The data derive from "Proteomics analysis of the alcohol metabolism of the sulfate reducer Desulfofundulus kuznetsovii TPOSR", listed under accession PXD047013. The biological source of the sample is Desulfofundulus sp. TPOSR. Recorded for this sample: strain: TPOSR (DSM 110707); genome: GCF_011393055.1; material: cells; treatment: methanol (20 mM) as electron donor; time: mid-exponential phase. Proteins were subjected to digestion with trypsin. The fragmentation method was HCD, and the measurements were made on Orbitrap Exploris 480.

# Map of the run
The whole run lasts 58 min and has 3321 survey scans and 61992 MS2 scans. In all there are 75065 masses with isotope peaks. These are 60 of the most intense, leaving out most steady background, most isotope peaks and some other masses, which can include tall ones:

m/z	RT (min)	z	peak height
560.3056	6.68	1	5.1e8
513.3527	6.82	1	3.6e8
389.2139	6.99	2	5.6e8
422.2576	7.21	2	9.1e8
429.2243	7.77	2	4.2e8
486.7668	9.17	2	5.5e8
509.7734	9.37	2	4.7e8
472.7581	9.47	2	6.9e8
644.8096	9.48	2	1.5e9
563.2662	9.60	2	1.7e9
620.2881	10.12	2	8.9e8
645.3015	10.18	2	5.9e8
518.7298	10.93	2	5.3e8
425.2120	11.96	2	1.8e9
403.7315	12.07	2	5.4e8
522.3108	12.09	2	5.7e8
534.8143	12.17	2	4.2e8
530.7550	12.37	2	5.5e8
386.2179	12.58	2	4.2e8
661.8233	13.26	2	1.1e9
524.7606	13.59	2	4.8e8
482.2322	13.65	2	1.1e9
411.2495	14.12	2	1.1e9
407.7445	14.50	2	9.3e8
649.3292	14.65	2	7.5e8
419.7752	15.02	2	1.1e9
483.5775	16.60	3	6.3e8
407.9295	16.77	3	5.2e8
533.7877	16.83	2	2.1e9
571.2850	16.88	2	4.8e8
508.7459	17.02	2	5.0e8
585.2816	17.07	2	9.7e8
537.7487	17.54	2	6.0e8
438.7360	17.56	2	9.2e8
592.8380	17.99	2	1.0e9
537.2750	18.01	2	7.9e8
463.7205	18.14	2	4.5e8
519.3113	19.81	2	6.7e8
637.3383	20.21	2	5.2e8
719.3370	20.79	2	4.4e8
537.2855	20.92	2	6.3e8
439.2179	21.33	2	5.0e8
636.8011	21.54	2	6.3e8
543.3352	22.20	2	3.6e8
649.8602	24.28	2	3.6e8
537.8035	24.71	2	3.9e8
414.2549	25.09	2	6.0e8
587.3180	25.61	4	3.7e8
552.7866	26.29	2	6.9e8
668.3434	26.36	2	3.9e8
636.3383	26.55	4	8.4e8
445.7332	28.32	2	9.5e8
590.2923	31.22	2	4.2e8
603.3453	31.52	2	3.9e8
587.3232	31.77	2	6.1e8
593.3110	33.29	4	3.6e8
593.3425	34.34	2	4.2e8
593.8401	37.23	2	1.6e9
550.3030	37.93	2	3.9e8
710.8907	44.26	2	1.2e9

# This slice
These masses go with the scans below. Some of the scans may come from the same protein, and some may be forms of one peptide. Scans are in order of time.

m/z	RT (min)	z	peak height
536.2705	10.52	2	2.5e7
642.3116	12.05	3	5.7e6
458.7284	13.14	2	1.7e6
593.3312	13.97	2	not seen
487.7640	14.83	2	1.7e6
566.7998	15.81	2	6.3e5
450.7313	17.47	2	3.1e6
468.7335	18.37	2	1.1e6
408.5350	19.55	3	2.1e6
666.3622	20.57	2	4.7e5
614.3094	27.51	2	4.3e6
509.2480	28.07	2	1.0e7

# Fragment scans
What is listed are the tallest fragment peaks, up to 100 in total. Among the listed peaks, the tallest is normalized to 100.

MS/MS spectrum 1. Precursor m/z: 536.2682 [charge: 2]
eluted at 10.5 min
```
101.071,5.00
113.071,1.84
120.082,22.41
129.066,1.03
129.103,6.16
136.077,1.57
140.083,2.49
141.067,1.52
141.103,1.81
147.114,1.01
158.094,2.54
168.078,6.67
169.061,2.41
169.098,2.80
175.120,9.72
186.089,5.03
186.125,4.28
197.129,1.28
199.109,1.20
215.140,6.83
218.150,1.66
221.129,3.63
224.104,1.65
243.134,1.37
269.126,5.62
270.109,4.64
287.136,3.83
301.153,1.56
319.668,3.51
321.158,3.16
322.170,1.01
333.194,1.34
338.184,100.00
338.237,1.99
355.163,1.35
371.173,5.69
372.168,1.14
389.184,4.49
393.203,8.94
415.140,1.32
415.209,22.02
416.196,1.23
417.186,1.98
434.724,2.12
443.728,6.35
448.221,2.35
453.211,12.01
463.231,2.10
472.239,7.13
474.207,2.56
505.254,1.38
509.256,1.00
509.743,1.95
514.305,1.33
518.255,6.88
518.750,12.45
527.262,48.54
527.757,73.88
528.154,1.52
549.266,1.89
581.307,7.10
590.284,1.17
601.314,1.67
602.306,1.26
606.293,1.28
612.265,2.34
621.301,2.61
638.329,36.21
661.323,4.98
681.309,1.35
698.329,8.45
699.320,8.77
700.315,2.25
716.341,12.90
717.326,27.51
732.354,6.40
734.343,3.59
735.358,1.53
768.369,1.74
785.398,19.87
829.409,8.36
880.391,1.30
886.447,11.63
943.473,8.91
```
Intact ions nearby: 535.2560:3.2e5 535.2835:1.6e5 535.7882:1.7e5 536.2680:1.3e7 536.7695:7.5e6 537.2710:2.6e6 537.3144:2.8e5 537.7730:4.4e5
Match: QGTFGKDYR
Match probability: 0.99
Protein: Type I-B CRISPR-associated protein Cas7/Csh2 (cas7b, A0A6N7ITF1, Desulfofundulus thermobenzoicus)
Fragment matches: 338.184 y2, 527.757 p-NH3++, 527.262 p-H2O++, 638.329 y5, 717.326 b7-NH3, 120.082 imm. F, 785.398 y6, 716.341 b7-H2O, 453.211 y3, 886.447 y7, 175.120 y1, 393.203 y6++, 943.473 y8, 472.239 y8++, 581.307 y4, 168.078 b2-H2O, 443.728 y7++, 269.126 b3-H2O, 186.089 b2, 101.071 a1, 270.109 b3-NH3, 186.125 GK internal, 287.136 b3, 734.343 b7, 319.668 y5++, 321.158 y2-NH3, 621.301 y5-NH3, 158.094 a2, 169.061 b2-NH3, 448.221 FGKD internal, 434.724 y7-H2O++, 463.231 y8-H2O++, 768.369 y6-NH3, 601.314 b6-H2O, 136.077 imm. Y, 301.153 GKD internal, 333.194 FGK internal, 880.391 b8-NH3, 416.196 b4-H2O

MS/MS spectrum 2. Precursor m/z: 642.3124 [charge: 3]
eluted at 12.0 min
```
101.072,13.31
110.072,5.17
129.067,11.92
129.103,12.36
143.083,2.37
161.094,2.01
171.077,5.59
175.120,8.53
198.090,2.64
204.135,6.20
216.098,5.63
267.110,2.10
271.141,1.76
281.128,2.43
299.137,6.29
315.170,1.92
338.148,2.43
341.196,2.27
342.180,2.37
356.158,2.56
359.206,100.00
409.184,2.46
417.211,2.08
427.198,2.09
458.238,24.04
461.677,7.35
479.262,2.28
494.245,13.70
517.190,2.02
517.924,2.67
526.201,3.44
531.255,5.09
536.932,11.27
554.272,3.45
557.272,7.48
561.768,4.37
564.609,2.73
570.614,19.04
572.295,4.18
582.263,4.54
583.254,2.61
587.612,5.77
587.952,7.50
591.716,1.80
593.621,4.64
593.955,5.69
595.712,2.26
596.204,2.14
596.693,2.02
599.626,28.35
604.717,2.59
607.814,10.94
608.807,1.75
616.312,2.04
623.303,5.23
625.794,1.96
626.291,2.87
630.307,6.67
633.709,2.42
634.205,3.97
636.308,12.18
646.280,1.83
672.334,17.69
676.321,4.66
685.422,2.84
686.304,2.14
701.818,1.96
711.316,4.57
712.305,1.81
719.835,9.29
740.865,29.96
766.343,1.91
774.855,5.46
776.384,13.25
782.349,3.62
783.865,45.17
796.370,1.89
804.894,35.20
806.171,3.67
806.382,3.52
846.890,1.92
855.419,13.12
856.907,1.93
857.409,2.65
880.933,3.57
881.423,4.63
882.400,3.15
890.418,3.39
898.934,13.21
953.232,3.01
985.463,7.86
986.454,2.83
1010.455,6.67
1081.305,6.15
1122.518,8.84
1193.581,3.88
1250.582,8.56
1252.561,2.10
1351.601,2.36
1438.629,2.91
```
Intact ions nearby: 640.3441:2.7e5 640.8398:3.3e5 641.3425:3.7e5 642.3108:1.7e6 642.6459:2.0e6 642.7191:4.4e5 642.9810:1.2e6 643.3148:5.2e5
Match: GASTGAHEAVELRDGDPSR
Match probability: 0.99
Protein: Enolase (eno, A0A1M6C4K1, Desulfofundulus thermosubterraneus)
Fragment matches: 359.206 y3, 783.865 b16++, 804.894 y15++, 740.865 y13++, 599.626 y17+++, 458.238 y8++, 570.614 y16+++, 672.334 y12++, 101.072 a2, 776.384 y14++, 898.934 y17++, 855.419 y16++, 636.308 p-H2O+++, 129.067 b2, 607.814 y11++, 175.120 y1, 1010.455 b11, 299.137 b4-H2O, 216.098 b3, 774.855 b16-H2O++, 623.303 y18+++, 110.072 imm. H, 531.255 y5, 881.423 b10, 711.316 b8, 582.263 b7, 572.295 y10++, 782.349 b9, 554.272 a7, 890.418 y17-NH3++, 198.090 b3-H2O, 356.158 b8++, 409.184 AHEA internal, 338.148 AHE internal, 342.180 y3-NH3, 341.196 y3-H2O, 267.110 HE internal, 427.198 b6-H2O, 646.280 y6

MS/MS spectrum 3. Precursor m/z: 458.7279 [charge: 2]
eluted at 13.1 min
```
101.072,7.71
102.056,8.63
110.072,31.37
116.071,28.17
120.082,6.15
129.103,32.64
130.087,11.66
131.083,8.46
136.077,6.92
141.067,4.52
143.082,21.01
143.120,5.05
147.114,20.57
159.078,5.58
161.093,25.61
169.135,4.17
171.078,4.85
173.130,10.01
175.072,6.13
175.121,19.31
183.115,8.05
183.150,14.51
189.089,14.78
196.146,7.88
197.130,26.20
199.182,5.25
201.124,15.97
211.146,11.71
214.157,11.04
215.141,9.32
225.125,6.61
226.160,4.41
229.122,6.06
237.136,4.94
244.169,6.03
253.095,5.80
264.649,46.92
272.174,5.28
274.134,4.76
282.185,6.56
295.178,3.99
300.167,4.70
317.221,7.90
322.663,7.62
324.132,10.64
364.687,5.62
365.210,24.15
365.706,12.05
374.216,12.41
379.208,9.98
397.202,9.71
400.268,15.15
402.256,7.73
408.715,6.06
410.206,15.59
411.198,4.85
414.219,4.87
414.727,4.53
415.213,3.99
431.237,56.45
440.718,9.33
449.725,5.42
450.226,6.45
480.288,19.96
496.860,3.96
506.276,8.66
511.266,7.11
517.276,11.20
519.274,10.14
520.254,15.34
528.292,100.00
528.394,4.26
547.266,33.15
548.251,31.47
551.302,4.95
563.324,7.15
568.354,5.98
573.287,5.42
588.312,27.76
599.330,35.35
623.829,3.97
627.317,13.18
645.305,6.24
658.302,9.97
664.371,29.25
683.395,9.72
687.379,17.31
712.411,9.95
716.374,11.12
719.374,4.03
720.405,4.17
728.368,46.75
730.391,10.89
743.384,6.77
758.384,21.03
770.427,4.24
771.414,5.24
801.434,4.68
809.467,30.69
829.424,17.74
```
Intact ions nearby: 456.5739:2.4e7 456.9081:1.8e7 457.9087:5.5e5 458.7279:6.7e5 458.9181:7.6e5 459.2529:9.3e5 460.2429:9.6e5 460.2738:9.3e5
Match: STTM(ox)YGLK
Match probability: 0.99
Protein: Dissimilatory sulfite reductase D (DsrD) (SAMN02745219_00874, A0A1M6DA61, Desulfofundulus thermosubterraneus)
Fragment matches: 728.368 y6, 129.103 y1-H2O, 664.371 y6-CH4SO, 161.093 a2, 147.114 y1, 480.288 y4, 829.424 y7, 189.089 b2, 627.317 y5, 130.087 y1-NH3, 317.221 y3, 563.324 y5-CH4SO, 136.077 imm. Y, 364.687 y6++, 449.725 p-H2O++, 171.078 b2-H2O, 415.213 y7++

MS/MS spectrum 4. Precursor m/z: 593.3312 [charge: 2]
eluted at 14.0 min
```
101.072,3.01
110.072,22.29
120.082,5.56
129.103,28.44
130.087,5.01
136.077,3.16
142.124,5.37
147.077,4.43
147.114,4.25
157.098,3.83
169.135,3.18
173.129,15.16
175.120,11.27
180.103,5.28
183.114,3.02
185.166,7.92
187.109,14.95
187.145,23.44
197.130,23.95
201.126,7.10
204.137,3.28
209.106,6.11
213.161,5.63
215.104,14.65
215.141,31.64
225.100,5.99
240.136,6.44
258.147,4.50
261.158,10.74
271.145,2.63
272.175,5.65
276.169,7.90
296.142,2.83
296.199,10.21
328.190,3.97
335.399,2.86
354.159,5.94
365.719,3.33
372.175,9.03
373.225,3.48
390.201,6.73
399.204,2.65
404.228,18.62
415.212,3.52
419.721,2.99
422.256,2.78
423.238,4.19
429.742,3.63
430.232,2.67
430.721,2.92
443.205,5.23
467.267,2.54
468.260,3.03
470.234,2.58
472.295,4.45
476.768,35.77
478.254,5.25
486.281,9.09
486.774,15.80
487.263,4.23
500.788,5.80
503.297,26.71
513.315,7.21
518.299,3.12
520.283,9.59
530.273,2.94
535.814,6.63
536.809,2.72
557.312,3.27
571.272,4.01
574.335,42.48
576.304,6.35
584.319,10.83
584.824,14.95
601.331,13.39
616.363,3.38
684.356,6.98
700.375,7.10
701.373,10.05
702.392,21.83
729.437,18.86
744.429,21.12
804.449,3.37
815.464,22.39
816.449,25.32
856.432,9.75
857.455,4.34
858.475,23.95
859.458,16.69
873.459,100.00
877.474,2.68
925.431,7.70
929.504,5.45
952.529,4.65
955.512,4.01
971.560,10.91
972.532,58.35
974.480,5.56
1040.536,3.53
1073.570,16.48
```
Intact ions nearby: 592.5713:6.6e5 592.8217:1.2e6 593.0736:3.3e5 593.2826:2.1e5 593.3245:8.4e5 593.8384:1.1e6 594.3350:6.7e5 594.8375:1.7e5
Match: DVIEKEVTPR
Match probability: 0.99
Protein: Transcription termination/antitermination protein NusA (nusA, A0A1M6B4K7, Desulfofundulus thermosubterraneus)
Fragment matches: 858.475 y7, 729.437 y6, 187.109 a2, 584.824 p-NH3++, 215.104 b2, 601.331 y5, 175.120 y1, 971.560 y8, 584.319 p-H2O++, 486.281 y8++, 535.814 y9++, 272.175 y2, 472.295 y4, 328.190 b3, 429.742 y7++, 373.225 y3

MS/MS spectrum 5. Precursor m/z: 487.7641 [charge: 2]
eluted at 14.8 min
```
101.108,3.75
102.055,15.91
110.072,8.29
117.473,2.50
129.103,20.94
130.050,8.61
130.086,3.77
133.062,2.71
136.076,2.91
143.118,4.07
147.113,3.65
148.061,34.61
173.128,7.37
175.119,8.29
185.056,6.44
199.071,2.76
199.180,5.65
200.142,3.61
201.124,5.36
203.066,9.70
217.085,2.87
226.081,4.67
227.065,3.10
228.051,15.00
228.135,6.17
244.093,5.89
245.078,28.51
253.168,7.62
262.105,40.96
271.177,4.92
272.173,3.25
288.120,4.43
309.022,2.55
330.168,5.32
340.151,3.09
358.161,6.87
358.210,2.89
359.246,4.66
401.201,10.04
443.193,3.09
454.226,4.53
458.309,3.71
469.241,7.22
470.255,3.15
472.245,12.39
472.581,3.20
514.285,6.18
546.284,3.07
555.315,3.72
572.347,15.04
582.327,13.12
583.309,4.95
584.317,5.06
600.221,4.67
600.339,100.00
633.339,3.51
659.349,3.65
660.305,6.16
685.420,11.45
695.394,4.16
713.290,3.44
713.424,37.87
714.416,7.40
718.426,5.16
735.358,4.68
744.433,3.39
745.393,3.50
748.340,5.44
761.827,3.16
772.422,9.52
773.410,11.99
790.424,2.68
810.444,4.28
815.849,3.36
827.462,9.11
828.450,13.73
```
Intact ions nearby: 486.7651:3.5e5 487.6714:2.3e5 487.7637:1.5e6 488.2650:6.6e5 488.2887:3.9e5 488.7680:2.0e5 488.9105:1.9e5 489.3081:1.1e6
Match: KAASELINE
Match probability: 0.99
Protein: Dissimilatory sulfite reductase D (DsrD) (SAMN02745219_00874, A0A1M6DA61, Desulfofundulus thermosubterraneus)
Fragment matches: 600.339 b6, 262.105 y2, 713.424 b7, 148.061 y1, 245.078 y2-NH3, 102.055 imm. E, 572.347 a6, 582.327 b6-H2O, 827.462 b8, 130.050 y1-H2O, 253.168 b3-H2O, 469.241 b5-H2O, 358.161 y3-NH3, 228.135 IN internal, 244.093 y2-H2O, 330.168 SEL internal, 583.309 b6-NH3, 271.177 b3, 288.120 ASE internal, 810.444 b8-NH3, 101.108 a1, 200.142 b2, 358.210 b4, 217.085 SE internal, 199.071 SE-H2O internal

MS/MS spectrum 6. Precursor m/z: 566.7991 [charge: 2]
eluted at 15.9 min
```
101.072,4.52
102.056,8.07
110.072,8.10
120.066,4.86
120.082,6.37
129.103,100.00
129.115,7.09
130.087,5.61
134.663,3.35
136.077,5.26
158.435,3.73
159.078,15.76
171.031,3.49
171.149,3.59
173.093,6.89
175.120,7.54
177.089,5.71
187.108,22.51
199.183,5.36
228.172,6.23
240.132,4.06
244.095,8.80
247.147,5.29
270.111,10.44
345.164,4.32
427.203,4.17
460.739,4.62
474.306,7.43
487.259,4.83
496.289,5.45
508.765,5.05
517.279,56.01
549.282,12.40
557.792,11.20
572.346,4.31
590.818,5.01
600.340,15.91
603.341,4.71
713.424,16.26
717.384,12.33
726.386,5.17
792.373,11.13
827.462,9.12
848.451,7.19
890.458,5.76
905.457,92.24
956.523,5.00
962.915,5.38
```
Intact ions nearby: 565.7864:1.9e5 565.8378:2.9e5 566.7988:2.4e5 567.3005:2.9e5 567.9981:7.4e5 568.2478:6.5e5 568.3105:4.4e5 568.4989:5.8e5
Against scan 5, the neutral mass is about 158.07 Da heavier. Recurring here: scan 5's b6, b7 and b8.
Match: KAASELINEGT
Match probability: 0.99
Protein: Dissimilatory sulfite reductase D (DsrD) (SAMN02745219_00874, A0A1M6DA61, Desulfofundulus thermosubterraneus)
Fragment matches: 713.424 b7, 600.340 b6, 159.078 y2-H2O, 557.792 p-H2O++, 827.462 b8, 102.056 y1-H2O, 177.089 y2, 956.523 b9, 120.066 y1, 487.259 b5, 572.346 a6

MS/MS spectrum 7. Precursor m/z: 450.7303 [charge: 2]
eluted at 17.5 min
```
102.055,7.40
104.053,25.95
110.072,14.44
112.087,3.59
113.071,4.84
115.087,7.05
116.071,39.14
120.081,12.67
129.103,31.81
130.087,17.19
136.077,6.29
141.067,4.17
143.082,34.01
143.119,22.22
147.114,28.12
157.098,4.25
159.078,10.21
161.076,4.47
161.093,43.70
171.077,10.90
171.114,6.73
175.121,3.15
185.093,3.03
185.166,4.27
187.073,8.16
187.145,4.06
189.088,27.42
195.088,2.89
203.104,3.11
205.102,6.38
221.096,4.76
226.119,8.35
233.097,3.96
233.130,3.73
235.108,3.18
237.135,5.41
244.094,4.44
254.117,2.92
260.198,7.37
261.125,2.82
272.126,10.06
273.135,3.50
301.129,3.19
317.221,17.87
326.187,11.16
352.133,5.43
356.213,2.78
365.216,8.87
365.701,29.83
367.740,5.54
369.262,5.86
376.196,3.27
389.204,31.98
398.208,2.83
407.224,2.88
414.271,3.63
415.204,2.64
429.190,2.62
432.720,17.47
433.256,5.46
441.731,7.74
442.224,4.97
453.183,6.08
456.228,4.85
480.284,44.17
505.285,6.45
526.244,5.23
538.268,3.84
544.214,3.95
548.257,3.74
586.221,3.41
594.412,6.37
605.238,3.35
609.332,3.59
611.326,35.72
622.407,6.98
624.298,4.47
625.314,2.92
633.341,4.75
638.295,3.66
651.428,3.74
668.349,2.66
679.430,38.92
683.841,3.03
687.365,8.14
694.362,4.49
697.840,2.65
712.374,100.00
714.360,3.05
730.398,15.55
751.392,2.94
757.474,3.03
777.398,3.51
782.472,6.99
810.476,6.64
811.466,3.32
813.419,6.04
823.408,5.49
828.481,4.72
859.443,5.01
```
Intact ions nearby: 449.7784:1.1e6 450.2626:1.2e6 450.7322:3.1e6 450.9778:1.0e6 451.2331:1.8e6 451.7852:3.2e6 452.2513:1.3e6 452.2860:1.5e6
Compared with scan 3, this peptide measures about 16.00 Da lighter. Recurring here: that scan's b2, y1, y3 and y4. Shifted by that mass: scan 3's y5 to 611.326, y6 to 712.374, y7 to 813.419.
Match: STTMYGLK
Match probability: 0.99
Protein: Dissimilatory sulfite reductase D (DsrD) (SAMN02745219_00874, A0A1M6DA61, Desulfofundulus thermosubterraneus)
Fragment matches: 712.374 y6, 480.284 y4, 161.093 a2, 611.326 y5, 129.103 y1-H2O, 147.114 y1, 189.088 b2, 104.053 imm. M, 317.221 y3, 130.087 y1-NH3, 171.077 b2-H2O, 272.126 b3-H2O, 441.731 p-H2O++, 260.198 y2, 136.077 imm. Y, 453.183 TMYG internal, 813.419 y7, 352.133 MYG internal, 694.362 y6-H2O, 398.208 y7-H2O++

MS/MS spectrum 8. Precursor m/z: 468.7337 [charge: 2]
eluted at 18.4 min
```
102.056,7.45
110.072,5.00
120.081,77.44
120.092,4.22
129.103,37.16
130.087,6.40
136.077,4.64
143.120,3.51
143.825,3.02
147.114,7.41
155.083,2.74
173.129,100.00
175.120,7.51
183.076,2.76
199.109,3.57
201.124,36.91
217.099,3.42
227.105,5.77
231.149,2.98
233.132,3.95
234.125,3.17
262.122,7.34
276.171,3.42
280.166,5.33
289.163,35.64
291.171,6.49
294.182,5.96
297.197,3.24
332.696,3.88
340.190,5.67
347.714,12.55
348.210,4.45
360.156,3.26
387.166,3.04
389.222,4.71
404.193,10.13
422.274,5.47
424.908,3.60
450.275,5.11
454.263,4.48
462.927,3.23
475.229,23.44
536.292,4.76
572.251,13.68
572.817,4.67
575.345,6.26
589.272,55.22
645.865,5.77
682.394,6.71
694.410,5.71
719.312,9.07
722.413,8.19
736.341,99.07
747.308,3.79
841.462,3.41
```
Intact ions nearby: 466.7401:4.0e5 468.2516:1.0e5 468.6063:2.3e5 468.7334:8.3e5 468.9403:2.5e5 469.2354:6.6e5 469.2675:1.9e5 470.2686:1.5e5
Match: SLFNADNR
Match probability: 0.99
Protein: DUF2148 domain-containing protein (GFC01_03005, A0A6N7IMN8, Desulfofundulus thermobenzoicus)
Fragment matches: 173.129 a2, 736.341 y6, 120.081 imm. F, 589.272 y5, 201.124 b2, 289.163 y2, 475.229 y4, 572.251 y5-NH3, 404.193 y3, 719.312 y6-NH3, 175.120 y1, 262.122 FN internal, 234.125 FN-CO internal, 387.166 y3-NH3

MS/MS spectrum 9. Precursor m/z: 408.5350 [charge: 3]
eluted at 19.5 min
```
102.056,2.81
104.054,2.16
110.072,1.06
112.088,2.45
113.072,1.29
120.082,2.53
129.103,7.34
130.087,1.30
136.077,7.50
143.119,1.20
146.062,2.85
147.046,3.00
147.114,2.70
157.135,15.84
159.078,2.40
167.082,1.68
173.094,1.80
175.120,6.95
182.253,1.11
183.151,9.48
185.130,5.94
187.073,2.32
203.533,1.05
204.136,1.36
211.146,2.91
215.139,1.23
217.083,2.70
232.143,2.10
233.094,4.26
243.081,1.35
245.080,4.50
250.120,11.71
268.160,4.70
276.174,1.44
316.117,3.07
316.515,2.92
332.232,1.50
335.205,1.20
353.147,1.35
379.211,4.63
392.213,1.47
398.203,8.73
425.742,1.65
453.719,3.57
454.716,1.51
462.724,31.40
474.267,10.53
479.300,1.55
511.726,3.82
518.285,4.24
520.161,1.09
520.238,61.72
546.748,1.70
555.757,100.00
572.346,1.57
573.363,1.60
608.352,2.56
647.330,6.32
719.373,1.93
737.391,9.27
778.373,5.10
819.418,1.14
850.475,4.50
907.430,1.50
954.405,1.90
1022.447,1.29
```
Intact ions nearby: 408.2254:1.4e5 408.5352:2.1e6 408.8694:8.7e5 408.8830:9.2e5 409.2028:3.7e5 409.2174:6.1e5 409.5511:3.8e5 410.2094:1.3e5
Match: LADEMERFGR
Match probability: 0.99
Protein: DUF2148 domain-containing protein (GFC01_03005, A0A6N7IMN8, Desulfofundulus thermobenzoicus)
Fragment matches: 555.757 y9++, 520.238 y8++, 462.724 y7++, 157.135 a2, 398.203 y6++, 175.120 y1, 647.330 y5-NH3, 185.130 b2, 778.373 y6-NH3, 268.160 y4++, 379.211 y3, 245.080 DE internal, 518.285 y4-NH3, 511.726 y8-NH3++, 453.719 y7-H2O++, 316.117 ADE internal, 102.056 imm. E, 217.083 DE-CO internal, 120.082 imm. F, 112.088 imm. R-NH3, 159.078 AD-CO internal, 187.073 AD internal, 104.054 imm. M, 232.143 y2, 546.748 y9-H2O++, 1022.447 y8-NH3

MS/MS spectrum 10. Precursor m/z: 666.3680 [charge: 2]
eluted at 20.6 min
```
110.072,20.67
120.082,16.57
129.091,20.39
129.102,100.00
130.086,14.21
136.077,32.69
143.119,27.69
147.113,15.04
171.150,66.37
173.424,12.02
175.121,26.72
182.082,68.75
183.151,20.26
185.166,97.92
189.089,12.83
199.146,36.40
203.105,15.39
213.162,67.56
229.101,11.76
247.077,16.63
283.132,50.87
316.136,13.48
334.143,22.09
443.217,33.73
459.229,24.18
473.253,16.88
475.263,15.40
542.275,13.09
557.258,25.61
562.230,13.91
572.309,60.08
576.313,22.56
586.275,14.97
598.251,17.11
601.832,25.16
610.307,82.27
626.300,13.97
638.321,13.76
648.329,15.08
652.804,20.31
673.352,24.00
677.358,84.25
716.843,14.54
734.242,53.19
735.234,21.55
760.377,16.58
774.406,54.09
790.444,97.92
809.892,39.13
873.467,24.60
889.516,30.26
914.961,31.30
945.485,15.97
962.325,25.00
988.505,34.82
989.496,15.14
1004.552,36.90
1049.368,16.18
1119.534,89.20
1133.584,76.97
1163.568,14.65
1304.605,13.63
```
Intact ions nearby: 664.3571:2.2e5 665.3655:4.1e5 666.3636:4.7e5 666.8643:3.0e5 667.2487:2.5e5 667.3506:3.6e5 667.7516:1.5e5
Match: VVEDVITTGGSVR
Match probability: 0.99
Protein: Orotate phosphoribosyltransferase (pyrE, A0A1M6BSU9, Desulfofundulus thermosubterraneus)
Fragment matches: 790.444 y8, 677.358 y7, 1133.584 y11, 171.150 a2, 1004.552 y10, 199.146 b2, 443.217 b4, 889.516 y9, 175.121 y1, 576.313 y6, 475.263 y5, 542.275 b5

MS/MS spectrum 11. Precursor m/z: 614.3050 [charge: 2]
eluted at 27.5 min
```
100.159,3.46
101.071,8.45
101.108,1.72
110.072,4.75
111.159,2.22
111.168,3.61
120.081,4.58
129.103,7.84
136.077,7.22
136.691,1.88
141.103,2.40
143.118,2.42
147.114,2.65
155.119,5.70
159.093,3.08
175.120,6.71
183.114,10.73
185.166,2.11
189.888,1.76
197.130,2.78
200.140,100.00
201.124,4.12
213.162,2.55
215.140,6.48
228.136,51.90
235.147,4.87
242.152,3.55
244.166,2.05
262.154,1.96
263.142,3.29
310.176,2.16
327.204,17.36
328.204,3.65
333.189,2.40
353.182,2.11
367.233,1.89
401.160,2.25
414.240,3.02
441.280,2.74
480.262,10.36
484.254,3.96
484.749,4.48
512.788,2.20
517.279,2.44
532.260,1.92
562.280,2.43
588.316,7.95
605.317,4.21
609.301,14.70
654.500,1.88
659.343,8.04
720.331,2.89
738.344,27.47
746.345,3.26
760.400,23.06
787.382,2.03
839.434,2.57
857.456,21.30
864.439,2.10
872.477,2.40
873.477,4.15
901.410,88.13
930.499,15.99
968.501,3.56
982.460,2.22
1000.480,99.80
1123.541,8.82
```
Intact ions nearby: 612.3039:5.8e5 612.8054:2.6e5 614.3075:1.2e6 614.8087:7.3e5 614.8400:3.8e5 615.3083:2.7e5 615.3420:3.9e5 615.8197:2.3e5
Match: NIVYEEFASR
Match probability: 0.99
Protein: Transcription termination/antitermination protein NusA (nusA, A0A1M6B4K7, Desulfofundulus thermosubterraneus)
Fragment matches: 200.140 a2, 1000.480 y8, 901.410 y7, 228.136 b2, 738.344 y6, 327.204 b3, 609.301 y5, 480.262 y4, 136.077 imm. Y, 175.120 y1, 235.147 VY-CO internal, 120.081 imm. F, 263.142 VY internal, 720.331 y6-H2O, 213.162 IV internal, 333.189 y3, 982.460 y8-H2O, 310.176 b3-NH3, 185.166 IV-CO internal, 262.154 y2

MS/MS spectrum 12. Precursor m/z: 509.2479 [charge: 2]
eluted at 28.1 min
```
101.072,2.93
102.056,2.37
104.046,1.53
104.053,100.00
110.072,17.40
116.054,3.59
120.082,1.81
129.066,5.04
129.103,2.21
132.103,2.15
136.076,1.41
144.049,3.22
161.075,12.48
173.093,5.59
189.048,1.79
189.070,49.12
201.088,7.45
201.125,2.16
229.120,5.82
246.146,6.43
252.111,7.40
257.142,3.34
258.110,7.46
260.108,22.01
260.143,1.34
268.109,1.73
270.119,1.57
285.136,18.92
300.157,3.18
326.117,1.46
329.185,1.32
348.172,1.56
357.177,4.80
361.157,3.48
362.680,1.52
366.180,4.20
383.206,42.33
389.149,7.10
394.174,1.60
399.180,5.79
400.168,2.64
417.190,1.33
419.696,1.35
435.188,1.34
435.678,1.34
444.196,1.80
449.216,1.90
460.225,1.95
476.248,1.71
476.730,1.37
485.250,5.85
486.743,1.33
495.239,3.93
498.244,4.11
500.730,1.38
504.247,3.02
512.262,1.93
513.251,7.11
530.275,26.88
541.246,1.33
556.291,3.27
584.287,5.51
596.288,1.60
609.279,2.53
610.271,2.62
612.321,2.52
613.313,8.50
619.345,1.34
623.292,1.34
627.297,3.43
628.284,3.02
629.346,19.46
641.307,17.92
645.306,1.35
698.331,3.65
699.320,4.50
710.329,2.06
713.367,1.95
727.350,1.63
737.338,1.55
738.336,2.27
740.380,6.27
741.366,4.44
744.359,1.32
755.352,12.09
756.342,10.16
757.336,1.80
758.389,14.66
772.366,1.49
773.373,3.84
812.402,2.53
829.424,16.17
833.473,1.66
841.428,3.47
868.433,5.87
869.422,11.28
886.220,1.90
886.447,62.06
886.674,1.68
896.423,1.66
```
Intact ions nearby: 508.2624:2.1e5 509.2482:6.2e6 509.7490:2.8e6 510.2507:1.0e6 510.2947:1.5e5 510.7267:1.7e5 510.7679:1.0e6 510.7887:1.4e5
Match: MGAEVFHNL
Match probability: 0.99
Protein: Enolase (eno, A0A1M6C4K1, Desulfofundulus thermosubterraneus)
Fragment matches: 104.053 imm. M, 886.447 y8, 189.070 b2, 383.206 y3, 530.275 y4, 260.108 b3, 629.346 y5, 285.136 FH internal, 110.072 imm. H, 829.424 y7, 758.389 y6, 161.075 a2, 869.422 y8-NH3, 258.110 GAE internal, 201.088 AE internal, 252.111 HN internal, 513.251 y4-NH3, 389.149 b4, 246.146 y2, 740.380 y6-H2O, 868.433 y8-H2O, 229.120 y2-NH3, 399.180 FHN internal, 173.093 AE-CO internal, 129.066 GA internal, 357.177 GAEV internal, 741.366 y6-NH3, 366.180 y3-NH3, 361.157 a4, 257.142 FH-CO internal, 300.157 AEV internal, 101.072 GA-CO internal, 812.402 y7-NH3, 612.321 y5-NH3, 102.056 imm. E, 132.103 y1, 512.262 y4-H2O, 120.082 imm. F, 500.730 p-NH3++, 435.188 b8-NH3++

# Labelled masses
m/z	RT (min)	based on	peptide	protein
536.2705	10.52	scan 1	QGTFGKDYR	cas7b
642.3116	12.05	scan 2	GASTGAHEAVELRDGDPSR	eno
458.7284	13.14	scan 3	STTM(ox)YGLK	Dissimilatory sulfite reductase D (DsrD) (A0A1M6DA61)
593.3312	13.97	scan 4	DVIEKEVTPR	nusA
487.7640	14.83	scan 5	KAASELINE	Dissimilatory sulfite reductase D (DsrD) (A0A1M6DA61)
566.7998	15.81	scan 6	KAASELINEGT	Dissimilatory sulfite reductase D (DsrD) (A0A1M6DA61)
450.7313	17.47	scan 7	STTMYGLK	Dissimilatory sulfite reductase D (DsrD) (A0A1M6DA61)
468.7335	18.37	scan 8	SLFNADNR	DUF2148 domain-containing protein (A0A6N7IMN8)
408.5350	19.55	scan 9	LADEMERFGR	DUF2148 domain-containing protein (A0A6N7IMN8)
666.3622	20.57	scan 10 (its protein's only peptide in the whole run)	VVEDVITTGGSVR	pyrE (rests on one peptide)
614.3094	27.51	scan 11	NIVYEEFASR	nusA
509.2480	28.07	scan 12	MGAEVFHNL	eno

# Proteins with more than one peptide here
- Scans 2 and 12: 2 peptides of Enolase (eno, A0A1M6C4K1, Desulfofundulus thermosubterraneus). These scans cover residues 41-59 and 182-190 of its 433 residues.
- Scans 3, 5, 6 and 7: 3 peptides of Dissimilatory sulfite reductase D (DsrD) (SAMN02745219_00874, A0A1M6DA61, Desulfofundulus thermosubterraneus). These scans cover residues 43-53 and 61-68 of its 78 residues.
- Scans 4 and 11: 2 peptides of Transcription termination/antitermination protein NusA (nusA, A0A1M6B4K7, Desulfofundulus thermosubterraneus). These scans cover residues 91-100 and 124-133 of its 361 residues.
- Scans 8 and 9: 2 peptides of DUF2148 domain-containing protein (GFC01_03005, A0A6N7IMN8, Desulfofundulus thermobenzoicus). These scans cover residues 43-52 and 130-137 of its 180 residues.